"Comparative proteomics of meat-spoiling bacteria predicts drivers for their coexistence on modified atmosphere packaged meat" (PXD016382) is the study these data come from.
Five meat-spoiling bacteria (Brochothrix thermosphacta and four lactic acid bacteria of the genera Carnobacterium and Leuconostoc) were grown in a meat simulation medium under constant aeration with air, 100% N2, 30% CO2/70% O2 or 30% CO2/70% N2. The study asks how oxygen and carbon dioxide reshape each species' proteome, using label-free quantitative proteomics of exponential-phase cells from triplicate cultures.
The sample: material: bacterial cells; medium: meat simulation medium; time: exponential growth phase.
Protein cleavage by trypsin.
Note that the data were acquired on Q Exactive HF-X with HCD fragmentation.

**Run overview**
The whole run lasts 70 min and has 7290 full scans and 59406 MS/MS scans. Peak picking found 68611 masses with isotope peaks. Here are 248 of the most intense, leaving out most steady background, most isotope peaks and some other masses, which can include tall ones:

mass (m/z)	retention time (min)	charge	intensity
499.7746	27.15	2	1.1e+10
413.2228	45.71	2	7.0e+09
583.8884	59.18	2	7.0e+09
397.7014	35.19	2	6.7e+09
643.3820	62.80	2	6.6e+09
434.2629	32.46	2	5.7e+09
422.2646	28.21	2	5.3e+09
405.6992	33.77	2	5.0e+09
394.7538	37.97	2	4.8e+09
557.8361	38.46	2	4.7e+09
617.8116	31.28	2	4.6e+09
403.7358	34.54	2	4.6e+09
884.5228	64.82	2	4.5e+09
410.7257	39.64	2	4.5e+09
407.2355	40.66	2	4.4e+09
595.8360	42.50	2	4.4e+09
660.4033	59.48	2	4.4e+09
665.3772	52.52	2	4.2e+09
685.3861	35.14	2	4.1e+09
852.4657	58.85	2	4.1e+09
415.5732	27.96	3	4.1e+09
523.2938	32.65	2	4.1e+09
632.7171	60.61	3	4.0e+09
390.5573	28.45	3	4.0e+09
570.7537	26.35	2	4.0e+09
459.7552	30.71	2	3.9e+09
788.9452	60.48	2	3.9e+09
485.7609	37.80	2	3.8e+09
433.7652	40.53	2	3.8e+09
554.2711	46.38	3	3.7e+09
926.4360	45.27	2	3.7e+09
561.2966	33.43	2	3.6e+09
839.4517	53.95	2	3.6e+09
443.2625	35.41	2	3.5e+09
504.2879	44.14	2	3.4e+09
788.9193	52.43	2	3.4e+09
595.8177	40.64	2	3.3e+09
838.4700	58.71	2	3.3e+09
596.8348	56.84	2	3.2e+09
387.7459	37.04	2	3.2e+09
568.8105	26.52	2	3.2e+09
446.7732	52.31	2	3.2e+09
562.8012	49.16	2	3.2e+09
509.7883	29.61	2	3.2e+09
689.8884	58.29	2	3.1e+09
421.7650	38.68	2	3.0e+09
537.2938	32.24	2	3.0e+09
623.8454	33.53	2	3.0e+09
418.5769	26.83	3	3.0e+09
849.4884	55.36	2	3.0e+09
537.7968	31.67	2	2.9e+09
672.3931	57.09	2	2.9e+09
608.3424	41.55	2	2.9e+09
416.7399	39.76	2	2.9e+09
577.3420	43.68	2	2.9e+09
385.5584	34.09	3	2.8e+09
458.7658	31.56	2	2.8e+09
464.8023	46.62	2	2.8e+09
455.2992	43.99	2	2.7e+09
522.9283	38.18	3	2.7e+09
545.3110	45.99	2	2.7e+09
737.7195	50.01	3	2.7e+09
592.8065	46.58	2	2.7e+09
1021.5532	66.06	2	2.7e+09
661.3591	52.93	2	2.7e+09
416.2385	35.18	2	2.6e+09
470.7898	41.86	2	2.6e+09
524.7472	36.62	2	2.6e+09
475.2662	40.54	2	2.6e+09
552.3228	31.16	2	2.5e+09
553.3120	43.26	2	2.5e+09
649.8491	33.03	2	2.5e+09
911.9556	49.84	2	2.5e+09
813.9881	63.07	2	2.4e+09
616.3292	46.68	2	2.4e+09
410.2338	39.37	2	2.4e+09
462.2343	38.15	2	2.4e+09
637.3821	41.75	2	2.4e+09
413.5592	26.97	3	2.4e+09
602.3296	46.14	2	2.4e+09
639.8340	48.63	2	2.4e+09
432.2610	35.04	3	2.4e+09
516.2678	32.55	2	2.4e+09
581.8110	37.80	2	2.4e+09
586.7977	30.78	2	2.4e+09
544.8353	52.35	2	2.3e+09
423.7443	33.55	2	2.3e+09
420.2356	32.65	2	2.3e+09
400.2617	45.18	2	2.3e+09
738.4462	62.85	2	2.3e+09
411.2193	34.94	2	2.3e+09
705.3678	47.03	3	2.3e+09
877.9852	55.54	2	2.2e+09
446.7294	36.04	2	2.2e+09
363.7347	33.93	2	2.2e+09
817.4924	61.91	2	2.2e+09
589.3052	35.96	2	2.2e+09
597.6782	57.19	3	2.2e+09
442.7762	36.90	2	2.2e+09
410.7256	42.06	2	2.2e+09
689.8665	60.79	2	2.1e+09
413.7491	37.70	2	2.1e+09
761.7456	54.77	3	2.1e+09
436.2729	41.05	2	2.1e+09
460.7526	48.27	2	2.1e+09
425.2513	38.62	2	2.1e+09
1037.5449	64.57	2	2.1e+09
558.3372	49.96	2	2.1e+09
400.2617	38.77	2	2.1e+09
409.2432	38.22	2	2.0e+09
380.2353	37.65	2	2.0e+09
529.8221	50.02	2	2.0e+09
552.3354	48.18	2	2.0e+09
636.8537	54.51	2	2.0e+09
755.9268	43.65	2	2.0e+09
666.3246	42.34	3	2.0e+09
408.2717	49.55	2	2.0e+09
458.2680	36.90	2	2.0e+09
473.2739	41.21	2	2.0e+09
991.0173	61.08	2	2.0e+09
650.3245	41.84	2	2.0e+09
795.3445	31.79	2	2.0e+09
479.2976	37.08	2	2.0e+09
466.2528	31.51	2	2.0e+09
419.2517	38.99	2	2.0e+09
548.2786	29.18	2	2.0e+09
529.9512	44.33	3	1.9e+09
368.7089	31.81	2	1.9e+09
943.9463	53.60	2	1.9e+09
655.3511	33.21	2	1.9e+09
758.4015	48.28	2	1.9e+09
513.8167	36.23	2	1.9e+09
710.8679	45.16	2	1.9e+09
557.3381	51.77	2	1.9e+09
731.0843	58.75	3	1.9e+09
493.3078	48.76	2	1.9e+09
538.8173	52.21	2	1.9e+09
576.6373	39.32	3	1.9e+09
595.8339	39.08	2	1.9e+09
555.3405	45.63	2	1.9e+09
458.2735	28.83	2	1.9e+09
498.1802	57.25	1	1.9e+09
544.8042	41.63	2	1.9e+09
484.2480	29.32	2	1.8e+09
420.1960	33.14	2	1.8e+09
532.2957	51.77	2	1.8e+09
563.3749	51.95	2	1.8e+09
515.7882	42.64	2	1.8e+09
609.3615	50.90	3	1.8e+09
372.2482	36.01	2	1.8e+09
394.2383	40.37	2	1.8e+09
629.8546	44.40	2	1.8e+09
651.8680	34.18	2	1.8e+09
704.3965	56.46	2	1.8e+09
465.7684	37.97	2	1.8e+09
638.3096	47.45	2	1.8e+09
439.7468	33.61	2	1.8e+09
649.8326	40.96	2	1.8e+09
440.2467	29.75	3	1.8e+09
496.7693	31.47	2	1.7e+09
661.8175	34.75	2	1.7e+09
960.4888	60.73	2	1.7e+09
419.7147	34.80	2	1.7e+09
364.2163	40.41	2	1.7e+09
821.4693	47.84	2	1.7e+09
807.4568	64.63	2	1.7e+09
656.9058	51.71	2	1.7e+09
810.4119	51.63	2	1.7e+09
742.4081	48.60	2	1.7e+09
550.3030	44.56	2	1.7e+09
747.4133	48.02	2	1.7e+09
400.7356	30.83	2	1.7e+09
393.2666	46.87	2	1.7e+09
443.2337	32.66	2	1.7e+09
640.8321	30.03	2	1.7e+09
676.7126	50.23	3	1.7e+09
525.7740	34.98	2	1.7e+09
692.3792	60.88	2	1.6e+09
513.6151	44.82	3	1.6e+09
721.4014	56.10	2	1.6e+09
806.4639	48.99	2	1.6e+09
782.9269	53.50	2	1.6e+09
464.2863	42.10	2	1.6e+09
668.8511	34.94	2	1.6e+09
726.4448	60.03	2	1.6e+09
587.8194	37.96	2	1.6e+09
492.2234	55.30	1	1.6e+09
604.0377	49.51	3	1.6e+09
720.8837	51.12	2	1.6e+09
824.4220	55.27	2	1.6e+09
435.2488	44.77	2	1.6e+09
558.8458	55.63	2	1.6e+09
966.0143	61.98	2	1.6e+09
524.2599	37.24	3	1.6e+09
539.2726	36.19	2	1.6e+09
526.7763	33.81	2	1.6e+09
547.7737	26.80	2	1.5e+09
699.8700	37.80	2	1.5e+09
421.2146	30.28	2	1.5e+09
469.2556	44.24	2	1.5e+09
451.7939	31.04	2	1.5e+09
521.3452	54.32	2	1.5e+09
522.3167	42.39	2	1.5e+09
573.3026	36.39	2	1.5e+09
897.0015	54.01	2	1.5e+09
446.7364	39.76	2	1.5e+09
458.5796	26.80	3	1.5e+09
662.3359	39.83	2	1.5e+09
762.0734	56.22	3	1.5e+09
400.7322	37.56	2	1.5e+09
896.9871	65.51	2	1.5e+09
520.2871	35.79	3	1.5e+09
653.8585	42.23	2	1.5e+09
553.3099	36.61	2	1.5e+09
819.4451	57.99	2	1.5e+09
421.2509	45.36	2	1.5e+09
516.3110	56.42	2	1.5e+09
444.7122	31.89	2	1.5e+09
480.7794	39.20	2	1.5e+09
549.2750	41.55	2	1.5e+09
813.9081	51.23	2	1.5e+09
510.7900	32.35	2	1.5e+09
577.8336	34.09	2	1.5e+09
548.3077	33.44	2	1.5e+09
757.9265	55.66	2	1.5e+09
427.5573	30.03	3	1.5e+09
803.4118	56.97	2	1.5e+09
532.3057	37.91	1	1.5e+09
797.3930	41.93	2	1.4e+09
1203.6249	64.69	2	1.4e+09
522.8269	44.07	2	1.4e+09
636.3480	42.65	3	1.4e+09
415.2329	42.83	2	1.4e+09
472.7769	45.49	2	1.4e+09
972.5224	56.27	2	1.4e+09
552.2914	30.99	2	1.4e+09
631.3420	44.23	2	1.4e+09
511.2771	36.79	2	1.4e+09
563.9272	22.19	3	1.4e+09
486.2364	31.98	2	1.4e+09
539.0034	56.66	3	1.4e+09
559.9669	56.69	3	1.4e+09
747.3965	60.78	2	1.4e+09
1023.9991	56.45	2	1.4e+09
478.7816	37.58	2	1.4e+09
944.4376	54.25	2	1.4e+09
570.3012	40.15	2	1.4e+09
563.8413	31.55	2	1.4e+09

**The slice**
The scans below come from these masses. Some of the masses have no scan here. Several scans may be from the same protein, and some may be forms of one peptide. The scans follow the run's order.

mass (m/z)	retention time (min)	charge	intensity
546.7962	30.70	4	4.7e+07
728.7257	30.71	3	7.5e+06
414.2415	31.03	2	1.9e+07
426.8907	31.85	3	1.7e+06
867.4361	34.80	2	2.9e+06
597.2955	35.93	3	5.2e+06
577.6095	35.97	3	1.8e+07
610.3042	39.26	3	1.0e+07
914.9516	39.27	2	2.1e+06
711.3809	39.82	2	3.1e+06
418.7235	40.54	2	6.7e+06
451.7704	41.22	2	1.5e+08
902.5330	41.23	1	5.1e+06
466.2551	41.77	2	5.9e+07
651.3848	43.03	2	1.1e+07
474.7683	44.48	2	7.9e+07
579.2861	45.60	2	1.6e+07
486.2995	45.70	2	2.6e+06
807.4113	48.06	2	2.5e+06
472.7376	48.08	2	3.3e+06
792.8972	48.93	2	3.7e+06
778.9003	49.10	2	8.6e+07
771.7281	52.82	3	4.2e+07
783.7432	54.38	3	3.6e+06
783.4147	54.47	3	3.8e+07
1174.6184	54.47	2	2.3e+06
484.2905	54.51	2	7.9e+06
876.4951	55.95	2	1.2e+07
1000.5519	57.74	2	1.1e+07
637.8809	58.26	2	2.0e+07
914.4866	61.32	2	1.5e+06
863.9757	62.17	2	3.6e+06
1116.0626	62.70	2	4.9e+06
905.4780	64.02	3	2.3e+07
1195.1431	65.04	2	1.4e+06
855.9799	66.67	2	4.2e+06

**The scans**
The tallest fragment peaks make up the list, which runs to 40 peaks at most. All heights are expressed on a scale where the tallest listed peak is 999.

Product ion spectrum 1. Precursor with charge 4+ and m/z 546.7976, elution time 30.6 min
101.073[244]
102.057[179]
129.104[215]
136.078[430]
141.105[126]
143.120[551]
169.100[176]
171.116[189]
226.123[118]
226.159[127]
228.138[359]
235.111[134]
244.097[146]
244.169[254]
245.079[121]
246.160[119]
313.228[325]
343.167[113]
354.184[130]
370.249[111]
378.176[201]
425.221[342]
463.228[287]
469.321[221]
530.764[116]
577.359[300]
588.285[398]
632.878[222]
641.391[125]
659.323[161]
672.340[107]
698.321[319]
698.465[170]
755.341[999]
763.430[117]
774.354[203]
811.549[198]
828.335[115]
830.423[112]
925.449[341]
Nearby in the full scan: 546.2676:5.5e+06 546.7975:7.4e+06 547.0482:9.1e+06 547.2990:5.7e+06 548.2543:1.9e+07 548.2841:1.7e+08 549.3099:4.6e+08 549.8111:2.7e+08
Identified fragments:
244.169: y2+ +PK
469.321: y4+ +PK
698.465: y6+ +TK
811.549: y7+ +I
577.359: y10++ +NEV
641.391: y11++ +Q
763.430: y13++ +DE
169.100: b2+ +AP
425.221: b4+ +QQ
588.285: b5+ +Y
659.323: b6+ +A
774.354: b7+ +D
129.104: y1-H2O+
226.159: y2-H2O+
632.878: y11-NH3++
141.105: a2+
343.167: internal-NEV
354.184: internal-PQQ
101.073: imm(Q)
102.057: imm(E)
136.078: imm(Y)
Candidate peptides:
  APQQYADEQNEVITKPKPK (99%)
Protein: DUF1129 domain-containing protein (BTBSAS_60091, A0A1D2JYV6)

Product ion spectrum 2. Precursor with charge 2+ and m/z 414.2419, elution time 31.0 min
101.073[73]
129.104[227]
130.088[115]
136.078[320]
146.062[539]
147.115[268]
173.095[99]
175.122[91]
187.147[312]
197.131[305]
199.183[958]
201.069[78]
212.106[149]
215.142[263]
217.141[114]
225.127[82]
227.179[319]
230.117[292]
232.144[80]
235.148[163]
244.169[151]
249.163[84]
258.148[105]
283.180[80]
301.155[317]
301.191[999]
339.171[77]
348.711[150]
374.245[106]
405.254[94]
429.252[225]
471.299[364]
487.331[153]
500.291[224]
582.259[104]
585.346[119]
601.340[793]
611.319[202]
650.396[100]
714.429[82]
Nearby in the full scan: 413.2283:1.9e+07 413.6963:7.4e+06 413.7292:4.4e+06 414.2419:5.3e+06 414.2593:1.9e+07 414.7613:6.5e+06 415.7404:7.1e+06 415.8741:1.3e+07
Identified fragments:
147.115: y1+ +K
374.245: y3+ +NI
471.299: y4+ +P
585.346: y5+ +N
130.088: y1-NH3+
225.127: b2-H2O+
339.171: b3-H2O+
215.142: a2+
Candidate peptides:
  ELNPNIK (90%)
Protein: Glycoside hydrolase family 1 protein (CNY62_04770, A0A291C192)

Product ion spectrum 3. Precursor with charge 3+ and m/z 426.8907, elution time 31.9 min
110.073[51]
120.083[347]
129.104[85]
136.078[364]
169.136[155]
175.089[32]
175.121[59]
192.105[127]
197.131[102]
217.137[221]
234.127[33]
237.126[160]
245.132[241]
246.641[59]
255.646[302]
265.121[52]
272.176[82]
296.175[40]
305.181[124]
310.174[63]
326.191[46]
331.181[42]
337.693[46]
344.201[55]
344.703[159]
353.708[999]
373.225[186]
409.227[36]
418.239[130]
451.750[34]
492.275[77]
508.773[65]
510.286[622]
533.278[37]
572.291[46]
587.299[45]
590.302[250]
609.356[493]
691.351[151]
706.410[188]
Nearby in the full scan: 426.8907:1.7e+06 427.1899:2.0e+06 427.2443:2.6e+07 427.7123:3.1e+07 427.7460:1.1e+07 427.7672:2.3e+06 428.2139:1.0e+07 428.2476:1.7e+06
Identified fragments:
175.121: y1+ +R
337.693: y5++
451.750: y7++ +LD
508.773: y8++ +N
234.127: a2+
120.083: imm(F)
Candidate peptides:
  NFNLDQTNRR as its M+1 isotope (60%)
Protein: Inorganic phosphate transporter (pitB, A0A1D2KYN1), if the peptide is right

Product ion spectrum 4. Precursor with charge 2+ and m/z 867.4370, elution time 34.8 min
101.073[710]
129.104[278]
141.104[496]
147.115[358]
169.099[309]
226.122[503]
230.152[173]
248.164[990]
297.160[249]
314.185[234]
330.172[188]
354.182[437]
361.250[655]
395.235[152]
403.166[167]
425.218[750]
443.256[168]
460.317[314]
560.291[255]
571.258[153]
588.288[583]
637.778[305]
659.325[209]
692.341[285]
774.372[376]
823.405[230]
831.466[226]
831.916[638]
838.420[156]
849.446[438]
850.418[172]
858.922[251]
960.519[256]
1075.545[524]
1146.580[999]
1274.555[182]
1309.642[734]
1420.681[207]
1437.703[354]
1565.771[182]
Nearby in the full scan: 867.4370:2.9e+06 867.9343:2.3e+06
Relative to scan 1, this peptide measures about 450.30 Da lighter. The peaks in common include scan 1's b2+, b4+, b5+ and b6+. Moved by the same mass: scan 1's y6+ to 248.164 (y2+ here), y7+ to 361.250 (y3+ here).
Identified fragments:
147.115: y1+ +K
248.164: y2+ +T
361.250: y3+ +I
460.317: y4+ +V
831.466: y7+ +QNE
960.519: y8+ +E
1075.545: y9+ +D
1146.580: y10+ +A
1309.642: y11+ +Y
1437.703: y12+ +Q
1565.771: y13+ +Q
831.916: y14++ +P
169.099: b2+ +AP
297.160: b3+ +Q
425.218: b4+ +Q
588.288: b5+ +Y
659.325: b6+ +A
1274.555: b11+
129.104: y1-H2O+
230.152: y2-H2O+
1420.681: y12-NH3+
774.372: y13-H2O++
823.405: y14-NH3++
571.258: b5-NH3+
141.104: a2+
560.291: a5+
858.922: parent-NH3++
226.122: internal-PQ
354.182: internal-PQQ
443.256: internal-EVIT
101.073: imm(Q)
Candidate peptides:
  APQQYADEQNEVITK (99%)
Protein: DUF1129 domain-containing protein (BTBSAS_60091, A0A1D2JYV6)

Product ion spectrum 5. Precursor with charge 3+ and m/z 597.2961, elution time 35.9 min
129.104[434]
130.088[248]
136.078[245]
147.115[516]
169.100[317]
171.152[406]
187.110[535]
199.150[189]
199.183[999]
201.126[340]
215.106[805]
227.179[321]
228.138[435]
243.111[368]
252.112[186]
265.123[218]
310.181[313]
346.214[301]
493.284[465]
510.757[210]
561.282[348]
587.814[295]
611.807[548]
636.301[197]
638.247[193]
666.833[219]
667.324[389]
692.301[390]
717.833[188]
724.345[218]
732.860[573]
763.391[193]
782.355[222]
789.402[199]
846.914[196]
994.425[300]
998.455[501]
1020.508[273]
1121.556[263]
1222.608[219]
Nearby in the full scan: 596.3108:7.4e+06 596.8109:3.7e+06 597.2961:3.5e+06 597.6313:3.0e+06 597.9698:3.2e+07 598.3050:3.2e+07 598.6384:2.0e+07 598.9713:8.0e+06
Identified fragments:
147.115: y1+ +K
310.181: y2+ +Y
998.455: y9+
636.301: y12++ +SSV
717.833: y13++ +Y
782.355: y14++ +E
227.179: b2+ +II
129.104: y1-H2O+
130.088: y1-NH3+
199.183: a2+
136.078: imm(Y)
Candidate peptides:
  IIEYSSVGDESGDKYK (90%)
Protein: HD domain-containing protein (BTBSAS_60087, A0A1D2L385)

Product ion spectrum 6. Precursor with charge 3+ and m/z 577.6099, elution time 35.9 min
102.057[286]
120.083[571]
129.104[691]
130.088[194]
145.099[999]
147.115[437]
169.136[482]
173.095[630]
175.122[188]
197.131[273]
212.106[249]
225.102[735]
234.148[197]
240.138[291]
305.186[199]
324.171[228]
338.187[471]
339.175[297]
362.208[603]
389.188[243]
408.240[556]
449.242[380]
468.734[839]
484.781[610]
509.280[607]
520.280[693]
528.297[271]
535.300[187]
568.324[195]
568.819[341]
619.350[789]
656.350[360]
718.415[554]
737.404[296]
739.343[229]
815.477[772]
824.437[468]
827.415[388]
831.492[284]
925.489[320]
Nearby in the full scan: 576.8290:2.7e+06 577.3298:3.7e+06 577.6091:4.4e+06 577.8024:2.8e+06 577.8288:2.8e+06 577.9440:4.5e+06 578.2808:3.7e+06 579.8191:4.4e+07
Identified fragments:
147.115: y1+ +K
305.186: y3+ +GT
362.208: y4+ +G
509.280: y5+ +F
656.350: y6+ +F
827.415: y8+ +GN
173.095: b2+ +TA
129.104: y1-H2O+
130.088: y1-NH3+
145.099: a2+
102.057: imm(E)
120.083: imm(F)
Candidate peptides:
  TAEKEESEGNFFGGTK (90%)
Protein: Glycoside hydrolase family 1 protein (CNY62_04770, A0A291C192)

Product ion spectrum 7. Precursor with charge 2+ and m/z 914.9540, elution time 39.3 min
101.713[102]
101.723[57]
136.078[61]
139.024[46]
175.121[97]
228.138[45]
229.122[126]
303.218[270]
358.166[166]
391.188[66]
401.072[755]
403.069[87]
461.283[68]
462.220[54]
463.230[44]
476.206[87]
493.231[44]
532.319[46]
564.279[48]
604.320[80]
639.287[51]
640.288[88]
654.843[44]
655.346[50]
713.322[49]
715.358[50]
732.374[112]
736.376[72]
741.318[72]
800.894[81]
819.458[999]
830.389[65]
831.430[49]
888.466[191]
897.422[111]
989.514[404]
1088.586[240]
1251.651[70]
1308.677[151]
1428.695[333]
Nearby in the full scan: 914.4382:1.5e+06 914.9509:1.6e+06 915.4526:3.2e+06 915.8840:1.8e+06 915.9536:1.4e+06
Identified fragments:
175.121: y1+ +R
303.218: y2+ +K
732.374: y6+
888.466: y8+ +GV
989.514: y9+ +T
1088.586: y10+ +V
1251.651: y11+ +Y
1308.677: y12+ +G
654.843: y12++
736.376: y13++ +Y
800.894: y14++ +E
229.122: b2+ +LD
358.166: b3+ +E
741.318: b6+ +YGY
713.322: a6+
136.078: imm(Y)
655.346: y12++ 13C
Candidate peptides:
  LDEYGYVTGVQGEDKR (99%)
Protein: MarR family transcriptional regulator (BTBSAS_10039, A0A1D2JW39)

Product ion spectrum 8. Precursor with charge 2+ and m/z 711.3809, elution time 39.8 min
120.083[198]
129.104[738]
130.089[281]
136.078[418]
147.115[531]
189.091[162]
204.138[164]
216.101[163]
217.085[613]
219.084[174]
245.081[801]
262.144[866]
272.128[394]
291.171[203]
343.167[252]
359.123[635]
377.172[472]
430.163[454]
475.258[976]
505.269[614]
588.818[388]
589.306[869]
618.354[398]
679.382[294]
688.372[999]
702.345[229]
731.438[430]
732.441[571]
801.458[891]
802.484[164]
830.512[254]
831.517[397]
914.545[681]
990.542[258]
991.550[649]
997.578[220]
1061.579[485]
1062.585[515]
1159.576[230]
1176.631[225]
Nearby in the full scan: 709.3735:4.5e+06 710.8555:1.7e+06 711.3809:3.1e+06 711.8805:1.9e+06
Identified fragments:
147.115: y1+ +K
204.138: y2+ +G
291.171: y3+ +S
475.258: y5+ +PS
589.306: y6+ +N
688.372: y7+ +V
801.458: y8+ +I
914.545: y9+ +L
1061.579: y10+ +M[Oxidation]
189.091: b2+ +TS
129.104: y1-H2O+
130.089: y1-NH3+
997.578: y10-CH4SO+
272.128: b3-H2O+
343.167: b4-H2O+
262.144: a3+
679.382: parent-CH4SO++
219.084: internal-AM[Oxidation]
1062.585: y10+ 13C
Candidate peptides:
  TSTAM[Oxidation]LIVNPSSGK (99%)
Protein: Diacylglycerol kinase (CNY62_08705, A0A1D2LL47)

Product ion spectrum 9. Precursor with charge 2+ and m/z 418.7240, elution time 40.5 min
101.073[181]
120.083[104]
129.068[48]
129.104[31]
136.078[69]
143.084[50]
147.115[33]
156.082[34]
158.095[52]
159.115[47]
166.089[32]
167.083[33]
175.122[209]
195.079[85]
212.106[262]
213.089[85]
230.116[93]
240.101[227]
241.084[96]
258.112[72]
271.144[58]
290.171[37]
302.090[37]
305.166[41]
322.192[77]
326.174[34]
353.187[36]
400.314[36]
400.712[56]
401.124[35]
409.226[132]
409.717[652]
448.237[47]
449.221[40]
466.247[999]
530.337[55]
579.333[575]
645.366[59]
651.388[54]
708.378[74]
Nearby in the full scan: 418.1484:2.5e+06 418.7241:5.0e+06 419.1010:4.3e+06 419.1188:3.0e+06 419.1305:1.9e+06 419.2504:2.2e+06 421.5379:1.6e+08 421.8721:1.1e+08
Identified fragments: none made
Candidate peptides: not identified

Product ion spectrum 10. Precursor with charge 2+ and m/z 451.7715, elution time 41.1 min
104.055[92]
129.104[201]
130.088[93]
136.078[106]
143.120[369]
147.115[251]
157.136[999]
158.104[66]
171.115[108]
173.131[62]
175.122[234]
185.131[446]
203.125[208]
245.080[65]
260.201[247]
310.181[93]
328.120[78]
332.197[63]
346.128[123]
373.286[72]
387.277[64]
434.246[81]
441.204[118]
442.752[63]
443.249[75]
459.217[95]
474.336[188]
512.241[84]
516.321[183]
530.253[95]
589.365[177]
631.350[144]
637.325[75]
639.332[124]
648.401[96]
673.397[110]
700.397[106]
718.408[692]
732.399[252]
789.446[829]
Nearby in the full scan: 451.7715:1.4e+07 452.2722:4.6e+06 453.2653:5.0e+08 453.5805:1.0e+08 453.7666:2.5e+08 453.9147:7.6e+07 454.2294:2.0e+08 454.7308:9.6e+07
Identified fragments:
147.115: y1+ +K
260.201: y2+ +L
373.286: y3+ +L
474.336: y4+ +T
589.365: y5+ +D
718.408: y6+ +E
789.446: y7+ +A
185.131: b2+ +LA
530.253: b5+ +EDT
129.104: y1-H2O+
130.088: y1-NH3+
700.397: y6-H2O+
512.241: b5-H2O+
157.136: a2+
245.080: internal-ED
328.120: internal-EDT-H2O
346.128: internal-EDT
459.217: internal-EDTL
Candidate peptides:
  LAEDTLLK (99%)
Protein: Diacylglycerol kinase (CNY62_08705, A0A1D2LL47)

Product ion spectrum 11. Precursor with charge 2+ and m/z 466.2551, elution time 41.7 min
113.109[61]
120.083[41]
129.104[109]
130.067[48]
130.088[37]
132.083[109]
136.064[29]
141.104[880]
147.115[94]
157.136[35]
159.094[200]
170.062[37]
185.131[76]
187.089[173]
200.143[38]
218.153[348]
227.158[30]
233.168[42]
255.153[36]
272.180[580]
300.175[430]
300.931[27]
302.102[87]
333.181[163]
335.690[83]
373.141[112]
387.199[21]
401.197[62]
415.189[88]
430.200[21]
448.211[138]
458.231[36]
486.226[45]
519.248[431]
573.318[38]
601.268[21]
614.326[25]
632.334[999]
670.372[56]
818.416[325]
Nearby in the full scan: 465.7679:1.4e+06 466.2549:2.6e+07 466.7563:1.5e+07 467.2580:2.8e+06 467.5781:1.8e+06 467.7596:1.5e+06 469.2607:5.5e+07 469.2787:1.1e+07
Identified fragments:
147.115: y1+ +K
218.153: y2+ +A
333.181: y3+ +D
448.211: y4+ +D
519.248: y5+ +A
632.334: y6+ +I
818.416: y7+ +W
300.175: b2+ +IW
129.104: y1-H2O+
130.088: y1-NH3+
200.143: y2-H2O+
430.200: y4-H2O+
614.326: y6-H2O+
401.197: y7-NH3++
272.180: a2+
157.136: internal-IA-CO
185.131: internal-IA
302.102: internal-ADD
373.141: internal-ADDA
415.189: internal-IADD
159.094: imm(W)
Candidate peptides:
  IWIADDAK (99%)
Protein: Ribose-5-phosphate isomerase A (rpiA, A0A1D2L1I5)

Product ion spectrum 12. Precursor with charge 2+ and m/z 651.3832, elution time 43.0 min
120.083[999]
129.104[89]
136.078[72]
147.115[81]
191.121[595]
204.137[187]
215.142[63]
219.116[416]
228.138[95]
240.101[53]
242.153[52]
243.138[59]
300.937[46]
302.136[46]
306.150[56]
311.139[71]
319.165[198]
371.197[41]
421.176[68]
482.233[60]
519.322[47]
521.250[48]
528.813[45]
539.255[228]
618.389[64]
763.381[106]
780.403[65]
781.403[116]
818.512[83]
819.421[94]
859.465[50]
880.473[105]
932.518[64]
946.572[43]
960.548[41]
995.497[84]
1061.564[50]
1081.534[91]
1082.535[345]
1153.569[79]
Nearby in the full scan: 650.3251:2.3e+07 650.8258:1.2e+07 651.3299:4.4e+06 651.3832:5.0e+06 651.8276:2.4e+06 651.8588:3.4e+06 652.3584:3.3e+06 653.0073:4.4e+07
Identified fragments:
147.115: y1+ +K
519.322: y5+
618.389: y6+ +V
818.512: y8+ +SI
946.572: y9+ +Q
228.138: b2+ +LN
129.104: y1-H2O+
528.813: y10-H2O++
Candidate peptides:
  LNQQSIVSITAK (90%)
Protein: HD domain-containing protein (BTBSAS_60087, A0A1D2L385)

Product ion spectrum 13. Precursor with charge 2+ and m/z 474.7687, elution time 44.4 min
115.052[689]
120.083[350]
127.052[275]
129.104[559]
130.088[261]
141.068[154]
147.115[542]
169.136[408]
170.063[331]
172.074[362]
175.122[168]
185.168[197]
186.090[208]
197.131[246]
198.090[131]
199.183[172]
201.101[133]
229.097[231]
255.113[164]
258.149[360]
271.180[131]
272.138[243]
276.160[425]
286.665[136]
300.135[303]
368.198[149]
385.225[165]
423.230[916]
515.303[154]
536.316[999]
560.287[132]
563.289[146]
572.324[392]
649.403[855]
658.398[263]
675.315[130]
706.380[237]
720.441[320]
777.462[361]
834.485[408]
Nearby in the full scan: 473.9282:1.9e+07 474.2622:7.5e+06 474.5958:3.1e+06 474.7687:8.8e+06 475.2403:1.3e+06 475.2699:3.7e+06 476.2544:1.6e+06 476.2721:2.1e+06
Identified fragments:
147.115: y1+ +K
276.160: y2+ +E
423.230: y3+ +F
536.316: y4+ +L
649.403: y5+ +L
720.441: y6+ +A
777.462: y7+ +G
834.485: y8+ +G
115.052: b2+ +GG
172.074: b3+ +G
229.097: b4+ +G
300.135: b5+ +A
129.104: y1-H2O+
130.088: y1-NH3+
258.149: y2-H2O+
201.101: a4+
272.138: a5+
186.090: internal-GGA
120.083: imm(F)
Candidate peptides:
  GGGGALLFEK (99%)
Protein: Ribose-5-phosphate isomerase A (rpiA, A0A1D2L1I5)

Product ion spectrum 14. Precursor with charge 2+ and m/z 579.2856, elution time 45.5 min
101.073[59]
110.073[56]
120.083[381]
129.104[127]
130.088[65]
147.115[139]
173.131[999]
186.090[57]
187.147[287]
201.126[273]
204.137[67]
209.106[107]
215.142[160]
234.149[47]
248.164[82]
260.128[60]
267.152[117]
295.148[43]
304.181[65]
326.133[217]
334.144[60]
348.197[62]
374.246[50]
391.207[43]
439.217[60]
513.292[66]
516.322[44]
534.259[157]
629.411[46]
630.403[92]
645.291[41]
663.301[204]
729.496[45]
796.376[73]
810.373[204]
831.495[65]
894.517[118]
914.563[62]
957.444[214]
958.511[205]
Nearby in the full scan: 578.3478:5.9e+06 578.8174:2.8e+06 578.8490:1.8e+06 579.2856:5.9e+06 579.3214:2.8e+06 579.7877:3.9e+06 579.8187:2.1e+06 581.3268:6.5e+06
Identified fragments:
147.115: y1+ +K
534.259: y5+
663.301: y6+ +E
810.373: y7+ +F
957.444: y8+ +F
201.126: b2+ +SL
348.197: b3+ +F
129.104: y1-H2O+
130.088: y1-NH3+
645.291: y6-H2O+
173.131: a2+
267.152: internal-FF-CO
295.148: internal-FF
334.144: internal-FEG
120.083: imm(F)
Candidate peptides:
  SLFFEGSNEK (99%)
Protein: HD domain-containing protein (BTBSAS_60087, A0A1D2L385)

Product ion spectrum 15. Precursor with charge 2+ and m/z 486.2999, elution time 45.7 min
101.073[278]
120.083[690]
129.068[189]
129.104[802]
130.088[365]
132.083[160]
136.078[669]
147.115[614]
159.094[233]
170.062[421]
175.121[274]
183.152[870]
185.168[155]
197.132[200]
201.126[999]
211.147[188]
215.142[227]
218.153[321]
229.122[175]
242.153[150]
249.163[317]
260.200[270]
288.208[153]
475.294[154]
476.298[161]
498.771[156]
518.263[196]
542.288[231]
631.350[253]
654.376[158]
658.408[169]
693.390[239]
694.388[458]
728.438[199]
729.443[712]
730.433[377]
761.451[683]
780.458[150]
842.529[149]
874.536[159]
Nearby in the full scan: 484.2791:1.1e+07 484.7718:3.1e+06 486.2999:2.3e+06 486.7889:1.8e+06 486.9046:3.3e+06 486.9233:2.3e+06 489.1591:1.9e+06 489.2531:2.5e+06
Identified fragments:
147.115: y1+ +K
260.200: y2+ +L
761.451: y7+
874.536: y8+ +I
211.147: b2+ +PI
129.104: y1-H2O+
130.088: y1-NH3+
694.388: b7-H2O+
183.152: a2+
Candidate peptides:
  PISLATELK (98%)
Protein: Ribose-5-phosphate isomerase A (rpiA, A0A1D2L1I5)

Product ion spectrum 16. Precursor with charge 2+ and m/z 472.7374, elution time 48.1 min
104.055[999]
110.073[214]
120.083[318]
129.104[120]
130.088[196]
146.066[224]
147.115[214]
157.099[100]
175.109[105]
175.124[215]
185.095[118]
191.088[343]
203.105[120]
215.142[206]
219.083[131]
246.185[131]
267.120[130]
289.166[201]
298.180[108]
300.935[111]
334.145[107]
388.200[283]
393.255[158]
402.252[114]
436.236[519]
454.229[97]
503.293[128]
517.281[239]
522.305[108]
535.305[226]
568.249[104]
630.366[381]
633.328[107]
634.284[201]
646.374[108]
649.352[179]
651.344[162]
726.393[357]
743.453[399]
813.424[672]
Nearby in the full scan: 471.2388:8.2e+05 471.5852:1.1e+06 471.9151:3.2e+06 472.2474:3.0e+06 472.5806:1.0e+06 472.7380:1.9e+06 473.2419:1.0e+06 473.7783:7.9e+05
Identified fragments:
147.115: y1+ +K
246.185: y2+ +V
393.255: y3+ +F
522.305: y4+ +E
726.393: y6+ +GF
813.424: y7+ +S
219.083: b2+ +MS
129.104: y1-H2O+
130.088: y1-NH3+
191.088: a2+
334.145: internal-GFE
104.055: imm(M)
120.083: imm(F)
Candidate peptides:
  MSGFEFVK (99%)
Protein: ABC transporter permease (appC, A0A1D2K5K8)
Probably co-isolated: TTLLDNLR, 2+, precursor 473.28. Ions: b2+ 203.105, y3+ 402.252, y4+ 517.281, y5+ 630.366, y6+ 743.453

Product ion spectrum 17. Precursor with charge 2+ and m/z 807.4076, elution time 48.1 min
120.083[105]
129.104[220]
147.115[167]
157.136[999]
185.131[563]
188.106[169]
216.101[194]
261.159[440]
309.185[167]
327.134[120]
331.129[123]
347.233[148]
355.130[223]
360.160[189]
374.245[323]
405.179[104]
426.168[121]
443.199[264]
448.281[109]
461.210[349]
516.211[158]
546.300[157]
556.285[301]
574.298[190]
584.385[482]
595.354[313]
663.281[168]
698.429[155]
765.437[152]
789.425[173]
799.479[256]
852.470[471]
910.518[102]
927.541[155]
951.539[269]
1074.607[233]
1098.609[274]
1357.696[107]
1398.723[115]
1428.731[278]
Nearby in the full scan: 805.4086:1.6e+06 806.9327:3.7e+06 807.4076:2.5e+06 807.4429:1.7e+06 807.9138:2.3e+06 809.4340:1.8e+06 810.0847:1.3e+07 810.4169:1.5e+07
Identified fragments:
765.437: y7+
852.470: y8+ +S
951.539: y9+ +V
1098.609: y10+ +F
1398.723: y13+ +DGQ
216.101: b2+ +[Carbamidomethyl]-SA
331.129: b3+ +D
516.211: b5+ +GQ
663.281: b6+ +F
188.106: a2+
120.083: imm(F)
Candidate peptides:
  [Carbamidomethyl]-SADGQFVSGGSILYR (35%)
Protein: Large ribosomal subunit protein bL27 (rpmA, A0A1D2LZK1), if the peptide is right

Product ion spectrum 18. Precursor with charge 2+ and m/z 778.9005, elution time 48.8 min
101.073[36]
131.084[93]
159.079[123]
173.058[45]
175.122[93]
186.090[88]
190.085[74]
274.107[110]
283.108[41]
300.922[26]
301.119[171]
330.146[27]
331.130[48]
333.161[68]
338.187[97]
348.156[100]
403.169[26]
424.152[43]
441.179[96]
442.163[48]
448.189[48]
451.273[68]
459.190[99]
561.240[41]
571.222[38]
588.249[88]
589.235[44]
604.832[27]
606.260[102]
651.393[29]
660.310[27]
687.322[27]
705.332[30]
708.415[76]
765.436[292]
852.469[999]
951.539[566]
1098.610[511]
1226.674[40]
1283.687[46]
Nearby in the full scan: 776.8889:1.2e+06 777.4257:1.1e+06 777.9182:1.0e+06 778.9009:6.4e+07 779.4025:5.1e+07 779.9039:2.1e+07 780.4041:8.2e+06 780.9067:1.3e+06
Identified fragments:
175.122: y1+ +R
338.187: y2+ +Y
451.273: y3+ +L
651.393: y5+ +SI
708.415: y6+ +G
765.436: y7+ +G
852.469: y8+ +S
951.539: y9+ +V
1098.610: y10+ +F
1226.674: y11+ +Q
1283.687: y12+ +G
159.079: b2+ +SA
274.107: b3+ +D
331.130: b4+ +G
459.190: b5+ +Q
606.260: b6+ +F
705.332: b7+ +V
604.832: y11-H2O++
441.179: b5-H2O+
442.163: b5-NH3+
588.249: b6-H2O+
589.235: b6-NH3+
687.322: b7-H2O+
131.084: a2+
173.058: internal-DG
186.090: internal-GQ
301.119: internal-DGQ
333.161: internal-GQF
448.189: internal-DGQF
101.073: imm(Q)
Candidate peptides:
  SADGQFVSGGSILYR (99%)
Protein: Large ribosomal subunit protein bL27 (rpmA, A0A1D2LZK1)

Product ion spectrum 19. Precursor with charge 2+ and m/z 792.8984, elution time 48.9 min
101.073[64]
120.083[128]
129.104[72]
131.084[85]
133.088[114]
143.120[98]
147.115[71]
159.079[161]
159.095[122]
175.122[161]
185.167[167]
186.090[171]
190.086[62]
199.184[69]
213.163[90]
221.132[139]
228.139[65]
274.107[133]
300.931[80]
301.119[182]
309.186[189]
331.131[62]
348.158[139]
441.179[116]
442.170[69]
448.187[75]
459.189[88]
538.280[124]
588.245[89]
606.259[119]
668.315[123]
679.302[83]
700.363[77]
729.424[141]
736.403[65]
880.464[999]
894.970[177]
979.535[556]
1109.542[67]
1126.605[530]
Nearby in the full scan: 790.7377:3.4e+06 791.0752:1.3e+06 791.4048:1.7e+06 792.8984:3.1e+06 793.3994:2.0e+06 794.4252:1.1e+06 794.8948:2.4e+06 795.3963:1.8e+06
Against scan 18, the neutral mass is about 28.00 Da heavier. The peaks in common include scan 18's b2+, b3+, b4+, b5+, b6+ and y1+. Moved by the same mass: scan 18's y6+ to 736.403, y8+ to 880.464, y9+ to 979.535, y10+ to 1126.605.
Identified fragments:
175.122: y1+ +R
736.403: y6+
880.464: y8+ +SG
979.535: y9+ +V
1126.605: y10+ +F
159.079: b2+ +SA
274.107: b3+ +D
331.131: b4+ +G
459.189: b5+ +Q
606.259: b6+ +F
441.179: b5-H2O+
588.245: b6-H2O+
131.084: a2+
186.090: internal-GQ
301.119: internal-DGQ
448.187: internal-DGQF
101.073: imm(Q)
120.083: imm(F)
Candidate peptides:
  SADGQFVSGGS[Formyl]ILYR (75%)
  SADGQFVS[Formyl]GGSILYR (10%)
The doubt is over which residue is modified.
Protein: Large ribosomal subunit protein bL27 (rpmA, A0A1D2LZK1)

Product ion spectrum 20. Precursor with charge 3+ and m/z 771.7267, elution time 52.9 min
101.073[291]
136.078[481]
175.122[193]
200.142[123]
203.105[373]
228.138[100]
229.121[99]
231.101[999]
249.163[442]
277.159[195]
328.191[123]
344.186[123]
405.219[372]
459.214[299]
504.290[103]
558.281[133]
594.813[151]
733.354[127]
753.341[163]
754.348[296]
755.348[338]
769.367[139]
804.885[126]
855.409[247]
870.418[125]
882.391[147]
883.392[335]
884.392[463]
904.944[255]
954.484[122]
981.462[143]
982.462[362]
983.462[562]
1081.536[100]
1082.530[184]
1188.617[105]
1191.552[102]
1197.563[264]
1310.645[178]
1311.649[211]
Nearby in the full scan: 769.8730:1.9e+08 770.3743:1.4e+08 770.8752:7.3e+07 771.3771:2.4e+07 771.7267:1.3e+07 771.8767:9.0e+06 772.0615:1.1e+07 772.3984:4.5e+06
Identified fragments:
733.354: y7+
870.418: y8+ +H
1191.552: y11+ +SYA
769.367: y14++ +AFQ
804.885: y15++ +A
855.409: y16++ +T
904.944: y17++ +V
954.484: y18++ +V
277.159: b2+ +YL
405.219: b3+ +Q
504.290: b4+ +V
249.163: a2+
101.073: imm(Q)
136.078: imm(Y)
Candidate peptides:
  YLQVVTAAFQSYAHGTNDAQK as its M+1 isotope (90%)
Protein: Inorganic phosphate transporter (pitB, A0A1D2KYN1)

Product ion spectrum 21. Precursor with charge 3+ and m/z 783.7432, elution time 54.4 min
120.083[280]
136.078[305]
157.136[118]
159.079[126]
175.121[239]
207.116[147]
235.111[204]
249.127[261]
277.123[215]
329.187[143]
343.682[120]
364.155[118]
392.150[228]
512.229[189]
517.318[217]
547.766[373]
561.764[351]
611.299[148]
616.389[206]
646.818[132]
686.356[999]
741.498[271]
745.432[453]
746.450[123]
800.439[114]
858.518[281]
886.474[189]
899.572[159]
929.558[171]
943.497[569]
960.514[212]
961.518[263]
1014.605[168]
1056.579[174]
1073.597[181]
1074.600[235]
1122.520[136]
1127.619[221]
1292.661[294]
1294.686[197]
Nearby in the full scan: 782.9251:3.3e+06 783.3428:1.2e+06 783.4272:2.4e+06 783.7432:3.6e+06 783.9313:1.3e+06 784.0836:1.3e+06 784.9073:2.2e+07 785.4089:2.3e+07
Identified fragments:
175.121: y1+ +R
686.356: y6+
343.682: y6++
886.474: y8+ +SI
943.497: y9+ +G
1056.579: y10+ +I
1127.619: y11+ +A
512.229: b8++
1122.520: b9+ +V
561.764: b9++
611.299: b10++ +V
646.818: b11++ +A
329.187: internal-AIGS
120.083: imm(F)
136.078: imm(Y)
Candidate peptides:
  INSHYFM[Oxidation]NVVAIGSIPEAVDR as its M+1 isotope (90%)
Protein: Diacylglycerol kinase (CNY62_08705, A0A1D2LL47)

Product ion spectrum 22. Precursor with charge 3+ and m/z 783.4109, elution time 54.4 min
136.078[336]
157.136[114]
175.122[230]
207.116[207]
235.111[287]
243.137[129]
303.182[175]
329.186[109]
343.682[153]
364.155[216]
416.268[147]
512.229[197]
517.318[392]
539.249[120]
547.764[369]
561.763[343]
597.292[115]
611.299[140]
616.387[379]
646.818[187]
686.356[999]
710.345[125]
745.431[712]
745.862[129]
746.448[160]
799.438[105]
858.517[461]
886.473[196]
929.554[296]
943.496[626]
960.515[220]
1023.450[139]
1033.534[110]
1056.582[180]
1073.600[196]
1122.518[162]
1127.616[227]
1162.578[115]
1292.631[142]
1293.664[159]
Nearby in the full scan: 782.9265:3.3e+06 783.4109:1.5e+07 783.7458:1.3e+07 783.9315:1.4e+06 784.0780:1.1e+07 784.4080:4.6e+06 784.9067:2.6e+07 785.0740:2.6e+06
Identified fragments:
175.122: y1+ +R
686.356: y6+
343.682: y6++
799.438: y7+ +I
886.473: y8+ +S
943.496: y9+ +G
1056.582: y10+ +I
1127.616: y11+ +A
1023.450: b8+
512.229: b8++
1122.518: b9+ +V
561.763: b9++
611.299: b10++ +V
1292.631: b11+ +A
646.818: b11++
597.292: b5-H2O+
329.186: internal-AIGS
136.078: imm(Y)
Candidate peptides:
  INSHYFM[Oxidation]NVVAIGSIPEAVDR (90%)
Protein: Diacylglycerol kinase (CNY62_08705, A0A1D2LL47)
Probably co-isolated: YAEIDKEALEEQAIEVTIAGR, 3+, precursor 783.40. Ions: b2+ 235.111, y3+ 303.182, b3+ 364.155, y4+ 416.268, y5+ 517.318, y6+ 616.387, y7+ 745.431, y8+ 858.517, y9+ 929.554, b9+ 1033.534, b10+ 1162.578

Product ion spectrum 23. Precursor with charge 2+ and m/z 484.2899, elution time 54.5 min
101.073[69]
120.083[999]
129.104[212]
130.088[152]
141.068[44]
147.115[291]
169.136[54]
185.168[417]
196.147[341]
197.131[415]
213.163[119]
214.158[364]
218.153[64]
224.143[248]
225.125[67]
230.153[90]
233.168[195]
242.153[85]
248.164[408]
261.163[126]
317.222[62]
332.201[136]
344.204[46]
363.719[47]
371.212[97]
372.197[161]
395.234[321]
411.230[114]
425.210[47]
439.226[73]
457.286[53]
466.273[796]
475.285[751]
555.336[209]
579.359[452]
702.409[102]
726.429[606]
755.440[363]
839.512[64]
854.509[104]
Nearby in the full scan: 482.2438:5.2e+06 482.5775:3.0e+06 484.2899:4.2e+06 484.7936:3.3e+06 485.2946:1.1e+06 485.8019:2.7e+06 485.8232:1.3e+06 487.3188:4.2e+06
Identified fragments:
147.115: y1+ +K
248.164: y2+ +T
395.234: y3+ +F
466.273: y4+ +A
579.359: y5+ +L
726.429: y6+ +F
363.719: y6++
839.512: y7+ +L
242.153: b2+ +QL
129.104: y1-H2O+
130.088: y1-NH3+
230.153: y2-H2O+
224.143: b2-H2O+
225.125: b2-NH3+
371.212: b3-H2O+
372.197: b3-NH3+
555.336: b5-H2O+
702.409: b6-H2O+
101.073: a1+
214.158: a2+
475.285: parent-H2O++
233.168: internal-LF-CO
261.163: internal-LF
332.201: internal-FLA
120.083: imm(F)
Candidate peptides:
  QLFLAFTK (99%)
Protein: MarR family transcriptional regulator (BTBSAS_10039, A0A1D2JW39)

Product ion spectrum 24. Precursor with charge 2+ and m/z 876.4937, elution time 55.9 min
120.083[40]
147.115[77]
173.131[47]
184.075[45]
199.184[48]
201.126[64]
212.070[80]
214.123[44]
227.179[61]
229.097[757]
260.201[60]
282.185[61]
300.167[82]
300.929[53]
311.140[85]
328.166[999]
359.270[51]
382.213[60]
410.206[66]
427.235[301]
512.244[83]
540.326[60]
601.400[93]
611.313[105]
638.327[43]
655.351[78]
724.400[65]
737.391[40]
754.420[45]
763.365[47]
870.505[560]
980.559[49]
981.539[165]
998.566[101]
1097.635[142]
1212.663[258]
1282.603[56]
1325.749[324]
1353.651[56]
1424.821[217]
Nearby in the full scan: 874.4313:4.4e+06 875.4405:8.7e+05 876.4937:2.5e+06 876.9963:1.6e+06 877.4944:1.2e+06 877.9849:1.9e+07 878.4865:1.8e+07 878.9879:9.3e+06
Identified fragments:
147.115: y1+ +K
260.201: y2+ +I
359.270: y3+ +V
601.400: y5+ +LE
870.505: y8+ +PGD
998.566: y9+ +Q
1097.635: y10+ +V
1212.663: y11+ +D
1325.749: y12+ +L
1424.821: y13+ +V
229.097: b2+ +NN
328.166: b3+ +V
427.235: b4+ +V
540.326: b5+ +L
655.351: b6+ +D
754.420: b7+ +V
980.559: y9-H2O+
981.539: y9-NH3+
212.070: b2-NH3+
311.140: b3-NH3+
410.206: b4-NH3+
638.327: b6-NH3+
737.391: b7-NH3+
300.167: a3+
214.123: internal-NV
382.213: internal-VQPG
512.244: internal-PGDLE
611.313: internal-PGDLEV
Candidate peptides:
  NNVVLDVQPGDLEVIK (99%)
Protein: Glycoside hydrolase family 1 protein (CNY62_04770, A0A291C192)

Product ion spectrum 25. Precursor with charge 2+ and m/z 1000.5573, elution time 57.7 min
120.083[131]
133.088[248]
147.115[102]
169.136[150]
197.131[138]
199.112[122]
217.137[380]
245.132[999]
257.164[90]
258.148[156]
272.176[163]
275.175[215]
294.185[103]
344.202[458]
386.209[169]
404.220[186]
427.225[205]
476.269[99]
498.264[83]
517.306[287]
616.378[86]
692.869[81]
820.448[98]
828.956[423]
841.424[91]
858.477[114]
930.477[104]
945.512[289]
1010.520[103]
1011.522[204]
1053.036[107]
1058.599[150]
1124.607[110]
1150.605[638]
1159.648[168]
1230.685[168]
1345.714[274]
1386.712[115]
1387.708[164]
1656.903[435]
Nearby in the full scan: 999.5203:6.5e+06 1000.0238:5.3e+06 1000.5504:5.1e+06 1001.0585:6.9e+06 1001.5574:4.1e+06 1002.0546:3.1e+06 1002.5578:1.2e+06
Identified fragments:
147.115: y1+ +K
275.175: y2+ +Q
404.220: y3+ +E
517.306: y4+ +L
616.378: y5+ +V
858.477: y7+ +NQ
945.512: y8+ +S
1058.599: y9+ +L
1159.648: y10+ +T
1230.685: y11+ +A
1345.714: y12+ +D
1656.903: y15+ +PTI
828.956: y15++
245.132: b2+ +FP
344.202: b3+ +V
257.164: y2-H2O+
258.148: y2-NH3+
386.209: y3-H2O+
820.448: y15-NH3++
1124.607: b11-H2O+
217.137: a2+
169.136: internal-PV-CO
197.131: internal-PV
199.112: internal-PT
294.185: internal-PVP
427.225: internal-PTID
498.264: internal-PTIDA
120.083: imm(F)
Candidate peptides:
  FPVPTIDATLSNQVLEQK (99%)
Protein: HD domain-containing protein (BTBSAS_60087, A0A1D2L385)

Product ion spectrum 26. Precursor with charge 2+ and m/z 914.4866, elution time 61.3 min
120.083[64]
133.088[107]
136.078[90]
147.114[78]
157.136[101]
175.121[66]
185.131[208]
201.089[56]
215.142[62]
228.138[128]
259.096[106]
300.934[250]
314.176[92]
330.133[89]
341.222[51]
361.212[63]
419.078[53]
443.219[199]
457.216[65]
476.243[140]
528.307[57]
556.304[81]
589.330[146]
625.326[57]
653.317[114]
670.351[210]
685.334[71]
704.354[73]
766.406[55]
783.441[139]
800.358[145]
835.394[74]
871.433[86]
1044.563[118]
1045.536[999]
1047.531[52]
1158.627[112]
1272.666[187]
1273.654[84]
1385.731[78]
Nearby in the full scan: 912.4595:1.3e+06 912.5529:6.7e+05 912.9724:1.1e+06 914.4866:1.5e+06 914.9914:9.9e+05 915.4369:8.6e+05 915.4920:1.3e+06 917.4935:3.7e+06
Identified fragments:
147.114: y1+ +K
361.212: y3+ +DV
476.243: y4+ +N[Deamidated]
589.330: y5+ +L
704.354: y6+ +D
835.394: y7+ +M
1045.536: y9+ +PL
1158.627: y10+ +I
1272.666: y11+ +N
1385.731: y12+ +L
185.131: b2+ +LA
314.176: b3+ +E
443.219: b4+ +E
556.304: b5+ +L
670.351: b6+ +N
783.441: b7+ +I
653.317: b6-NH3+
766.406: b7-NH3+
157.136: a2+
528.307: a5+
201.089: internal-AE
228.138: internal-LN
259.096: internal-EE
330.133: internal-AEE
341.222: internal-LNI
457.216: internal-PLMD
685.334: internal-PLMDLN[Deamidated]
Candidate peptides:
  LAEELNIPLMDLN[Deamidated]DVK (99%)
Protein: Ribose-5-phosphate isomerase A (rpiA, A0A1D2L1I5)

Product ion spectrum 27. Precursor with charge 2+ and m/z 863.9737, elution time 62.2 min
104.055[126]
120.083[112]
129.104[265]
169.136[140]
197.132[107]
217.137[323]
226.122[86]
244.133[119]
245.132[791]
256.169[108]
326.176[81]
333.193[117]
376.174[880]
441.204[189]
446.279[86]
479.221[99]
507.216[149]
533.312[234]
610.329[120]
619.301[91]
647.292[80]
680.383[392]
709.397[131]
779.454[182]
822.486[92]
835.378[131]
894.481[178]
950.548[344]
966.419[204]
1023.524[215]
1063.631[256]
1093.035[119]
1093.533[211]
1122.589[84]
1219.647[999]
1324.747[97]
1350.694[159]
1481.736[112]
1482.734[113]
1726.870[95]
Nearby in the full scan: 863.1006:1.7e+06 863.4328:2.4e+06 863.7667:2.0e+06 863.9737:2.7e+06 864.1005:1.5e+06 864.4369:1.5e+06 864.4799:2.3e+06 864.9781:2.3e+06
Identified fragments:
709.397: y7+
822.486: y8+ +I
950.548: y10+ +GA
1063.631: y11+ +L
1324.747: y13+ +NF
256.169: b3+ +AAI
129.104: y1-H2O+
647.292: b6-NH3+
104.055: imm(M)
120.083: imm(F)
Candidate peptides:
  AAIM[Oxidation]NFLGAISFTGVAK (90%)
Protein: Inorganic phosphate transporter (pitB, A0A1D2KYN1)

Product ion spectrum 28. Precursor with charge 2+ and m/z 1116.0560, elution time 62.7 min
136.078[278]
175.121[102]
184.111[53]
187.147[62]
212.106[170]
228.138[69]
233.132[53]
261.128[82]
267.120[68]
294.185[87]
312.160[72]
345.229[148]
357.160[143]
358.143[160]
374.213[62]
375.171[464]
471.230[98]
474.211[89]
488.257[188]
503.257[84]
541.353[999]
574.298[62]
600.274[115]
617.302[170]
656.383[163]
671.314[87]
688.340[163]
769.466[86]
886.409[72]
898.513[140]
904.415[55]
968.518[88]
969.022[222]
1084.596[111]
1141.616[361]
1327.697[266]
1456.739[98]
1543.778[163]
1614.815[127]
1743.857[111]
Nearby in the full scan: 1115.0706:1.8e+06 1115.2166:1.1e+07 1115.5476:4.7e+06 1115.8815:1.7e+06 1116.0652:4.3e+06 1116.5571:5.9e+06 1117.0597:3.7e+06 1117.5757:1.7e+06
Identified fragments:
175.121: y1+ +R
345.229: y3+ +GL
541.353: y5+ +PV
656.383: y6+ +D
769.466: y7+ +I
898.513: y8+ +E
1084.596: y9+ +W
1141.616: y10+ +G
1327.697: y11+ +W
1456.739: y12+ +E
1543.778: y13+ +S
1614.815: y14+ +A
1743.857: y15+ +E
212.106: b2+ +NP
375.171: b3+ +Y
488.257: b4+ +L
617.302: b5+ +E
688.340: b6+ +A
904.415: b8+ +SE
357.160: b3-H2O+
358.143: b3-NH3+
471.230: b4-NH3+
600.274: b5-NH3+
671.314: b6-NH3+
886.409: b8-H2O+
184.111: a2+
233.132: internal-PY-CO
261.128: internal-PY
312.160: internal-DPV
374.213: internal-PYL
503.257: internal-PYLE
574.298: internal-PYLEA
136.078: imm(Y)
Candidate peptides:
  NPYLEASEWGWEIDPVGLR (99%)
Protein: Glycoside hydrolase family 1 protein (CNY62_04770, A0A291C192)

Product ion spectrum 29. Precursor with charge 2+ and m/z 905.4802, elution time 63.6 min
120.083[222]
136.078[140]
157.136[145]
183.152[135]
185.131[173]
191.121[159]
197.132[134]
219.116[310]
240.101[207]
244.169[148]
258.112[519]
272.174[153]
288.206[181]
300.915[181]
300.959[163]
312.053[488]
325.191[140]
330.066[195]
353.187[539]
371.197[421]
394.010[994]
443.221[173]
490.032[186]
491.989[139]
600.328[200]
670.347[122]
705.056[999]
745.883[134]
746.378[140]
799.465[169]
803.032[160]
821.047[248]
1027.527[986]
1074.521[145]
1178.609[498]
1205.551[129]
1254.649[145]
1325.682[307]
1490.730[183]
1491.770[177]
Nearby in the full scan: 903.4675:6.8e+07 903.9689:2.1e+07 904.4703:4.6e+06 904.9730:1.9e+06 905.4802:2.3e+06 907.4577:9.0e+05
Identified fragments: none made
Candidate peptides: no peptide assigned

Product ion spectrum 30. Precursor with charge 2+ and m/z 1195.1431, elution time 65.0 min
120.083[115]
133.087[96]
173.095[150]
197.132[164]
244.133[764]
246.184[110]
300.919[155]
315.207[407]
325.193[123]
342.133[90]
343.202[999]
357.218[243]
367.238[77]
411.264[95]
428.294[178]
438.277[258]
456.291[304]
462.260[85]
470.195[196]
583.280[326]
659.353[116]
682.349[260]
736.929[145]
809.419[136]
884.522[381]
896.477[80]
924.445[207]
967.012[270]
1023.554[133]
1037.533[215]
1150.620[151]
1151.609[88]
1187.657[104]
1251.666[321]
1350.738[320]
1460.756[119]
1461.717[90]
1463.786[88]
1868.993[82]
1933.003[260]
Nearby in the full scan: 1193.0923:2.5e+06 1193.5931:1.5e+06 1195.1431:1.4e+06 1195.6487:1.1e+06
Identified fragments:
246.184: y2+ +VK
462.260: y4+ +TD
809.419: y7+ +TM[Oxidation]V
924.445: y8+ +D
1037.533: y9+ +I
1150.620: y10+ +L
1251.666: y11+ +T
1350.738: y12+ +V
1933.003: y17+
967.012: y17++
1023.554: y18++ +L
173.095: b2+ +TA
244.133: b3+ +A
343.202: b4+ +V
456.291: b5+ +L
325.193: b4-H2O+
438.277: b5-H2O+
315.207: a4+
428.294: a5+
342.133: internal-PED
470.195: internal-PEDQ
583.280: internal-PEDQI
682.349: internal-PEDQIV
Candidate peptides:
  TAAVLPEDQIVTLIDTM[Oxidation]VTDVK as its M+1 isotope (90%)
Protein: DUF1129 domain-containing protein (BTBSAS_60091, A0A1D2JYV6)

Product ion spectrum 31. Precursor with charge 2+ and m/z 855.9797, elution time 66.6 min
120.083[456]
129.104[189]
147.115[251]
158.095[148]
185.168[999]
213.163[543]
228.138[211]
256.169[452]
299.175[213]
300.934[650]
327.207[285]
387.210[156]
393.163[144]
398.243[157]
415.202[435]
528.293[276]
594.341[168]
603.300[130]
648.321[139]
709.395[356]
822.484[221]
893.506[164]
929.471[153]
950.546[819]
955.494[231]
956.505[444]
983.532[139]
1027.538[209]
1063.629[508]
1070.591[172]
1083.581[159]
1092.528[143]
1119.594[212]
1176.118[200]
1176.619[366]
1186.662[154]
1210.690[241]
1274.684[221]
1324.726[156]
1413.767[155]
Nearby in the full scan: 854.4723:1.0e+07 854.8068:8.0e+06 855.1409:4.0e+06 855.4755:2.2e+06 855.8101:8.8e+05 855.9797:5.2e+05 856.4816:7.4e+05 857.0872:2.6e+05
Compared with scan 27, the neutral mass is about 15.99 Da lighter. Recurring here: scan 27's b3+, y7+, y8+, y10+, y11+ and y13+.
Identified fragments:
147.115: y1+ +K
709.395: y7+
822.484: y8+ +I
893.506: y9+ +A
950.546: y10+ +G
1063.629: y11+ +L
1210.690: y12+ +F
1324.726: y13+ +N
256.169: b3+ +AAI
387.210: b4+ +M
648.321: b6+ +NF
129.104: y1-H2O+
228.138: internal-GVA
393.163: internal-MNF
120.083: imm(F)
Candidate peptides:
  AAIMNFLGAISFTGVAK (99%)
Protein: Inorganic phosphate transporter (pitB, A0A1D2KYN1)

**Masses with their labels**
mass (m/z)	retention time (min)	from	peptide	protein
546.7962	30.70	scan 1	APQQYADEQNEVITKPKPK	DUF1129 domain-containing protein (A0A1D2JYV6)
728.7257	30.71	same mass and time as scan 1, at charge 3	APQQYADEQNEVITKPKPK	DUF1129 domain-containing protein (A0A1D2JYV6)
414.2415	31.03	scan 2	ELNPNIK	Glycoside hydrolase family 1 protein (A0A291C192)
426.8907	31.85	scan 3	NFNLDQTNRR as its M+1 isotope (uncertain)	pitB, if the peptide is right
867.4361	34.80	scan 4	APQQYADEQNEVITK	DUF1129 domain-containing protein (A0A1D2JYV6)
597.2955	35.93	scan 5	IIEYSSVGDESGDKYK	HD domain-containing protein (A0A1D2L385)
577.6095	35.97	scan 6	TAEKEESEGNFFGGTK	Glycoside hydrolase family 1 protein (A0A291C192)
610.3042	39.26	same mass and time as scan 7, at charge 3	LDEYGYVTGVQGEDKR	MarR family transcriptional regulator (A0A1D2JW39)
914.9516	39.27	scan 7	LDEYGYVTGVQGEDKR	MarR family transcriptional regulator (A0A1D2JW39)
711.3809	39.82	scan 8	TSTAM[Oxidation]LIVNPSSGK	Diacylglycerol kinase (A0A1D2LL47)
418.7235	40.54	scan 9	unlabelled	-
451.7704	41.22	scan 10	LAEDTLLK	Diacylglycerol kinase (A0A1D2LL47)
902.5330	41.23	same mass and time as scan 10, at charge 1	LAEDTLLK	Diacylglycerol kinase (A0A1D2LL47)
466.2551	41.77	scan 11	IWIADDAK	rpiA
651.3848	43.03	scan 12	LNQQSIVSITAK	HD domain-containing protein (A0A1D2L385)
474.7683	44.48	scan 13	GGGGALLFEK	rpiA
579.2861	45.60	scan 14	SLFFEGSNEK	HD domain-containing protein (A0A1D2L385)
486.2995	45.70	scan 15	PISLATELK	rpiA
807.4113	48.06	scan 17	[Carbamidomethyl]-SADGQFVSGGSILYR (only a guess)	rpmA, if the peptide is right
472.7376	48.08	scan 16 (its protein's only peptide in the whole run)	MSGFEFVK	appC (rests on one peptide)
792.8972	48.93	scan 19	SADGQFVSGGS[Formyl]ILYR (site uncertain)	rpmA
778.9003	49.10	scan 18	SADGQFVSGGSILYR	rpmA
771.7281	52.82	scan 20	YLQVVTAAFQSYAHGTNDAQK as its M+1 isotope	pitB
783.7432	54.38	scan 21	INSHYFM[Oxidation]NVVAIGSIPEAVDR as its M+1 isotope	Diacylglycerol kinase (A0A1D2LL47)
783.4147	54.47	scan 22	INSHYFM[Oxidation]NVVAIGSIPEAVDR	Diacylglycerol kinase (A0A1D2LL47)
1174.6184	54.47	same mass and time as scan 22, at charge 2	INSHYFM[Oxidation]NVVAIGSIPEAVDR	Diacylglycerol kinase (A0A1D2LL47)
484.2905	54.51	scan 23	QLFLAFTK	MarR family transcriptional regulator (A0A1D2JW39)
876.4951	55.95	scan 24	NNVVLDVQPGDLEVIK	Glycoside hydrolase family 1 protein (A0A291C192)
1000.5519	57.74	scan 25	FPVPTIDATLSNQVLEQK	HD domain-containing protein (A0A1D2L385)
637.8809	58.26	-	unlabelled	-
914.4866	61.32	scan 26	LAEELNIPLMDLN[Deamidated]DVK	rpiA
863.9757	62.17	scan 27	AAIM[Oxidation]NFLGAISFTGVAK	pitB
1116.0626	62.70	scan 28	NPYLEASEWGWEIDPVGLR	Glycoside hydrolase family 1 protein (A0A291C192)
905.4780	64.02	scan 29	unlabelled	-
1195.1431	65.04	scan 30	TAAVLPEDQIVTLIDTM[Oxidation]VTDVK as its M+1 isotope	DUF1129 domain-containing protein (A0A1D2JYV6)
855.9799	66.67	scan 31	AAIMNFLGAISFTGVAK	pitB

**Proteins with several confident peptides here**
- Scans 1, 4 and 30: 3 peptides of DUF1129 domain-containing protein (BTBSAS_60091, A0A1D2JYV6). These scans cover residues 29-50 and 66-84 of its 221 residues.
- Scans 2, 6, 24 and 28: 4 peptides of Glycoside hydrolase family 1 protein (CNY62_04770, A0A291C192). These scans cover residues 224-230, 284-299 and 320-354 of its 476 residues.
- Scans 5, 12, 14 and 25: 4 peptides of HD domain-containing protein (BTBSAS_60087, A0A1D2L385). These scans cover residues 5-14, 45-62, 111-122 and 309-324 of its 420 residues.
- Scans 7 and 23: 2 peptides of MarR family transcriptional regulator (BTBSAS_10039, A0A1D2JW39). These scans cover residues 6-13 and 71-86 of its 137 residues.
- Scans 8, 10, 21 and 22: 3 peptides of Diacylglycerol kinase (CNY62_08705, A0A1D2LL47). These scans cover residues 2-15, 24-31 and 128-148 of its 298 residues.
- Scans 11, 13, 15 and 26: 4 peptides of Ribose-5-phosphate isomerase A (rpiA, A0A1D2L1I5). These scans cover residues 58-73, 97-106, 116-123 and 186-194 of its 226 residues.
- Scans 20, 27 and 31: 2 peptides of Inorganic phosphate transporter (pitB, A0A1D2KYN1). These scans cover residues 49-65 and 180-200 of its 337 residues. Scan 3 may belong here too.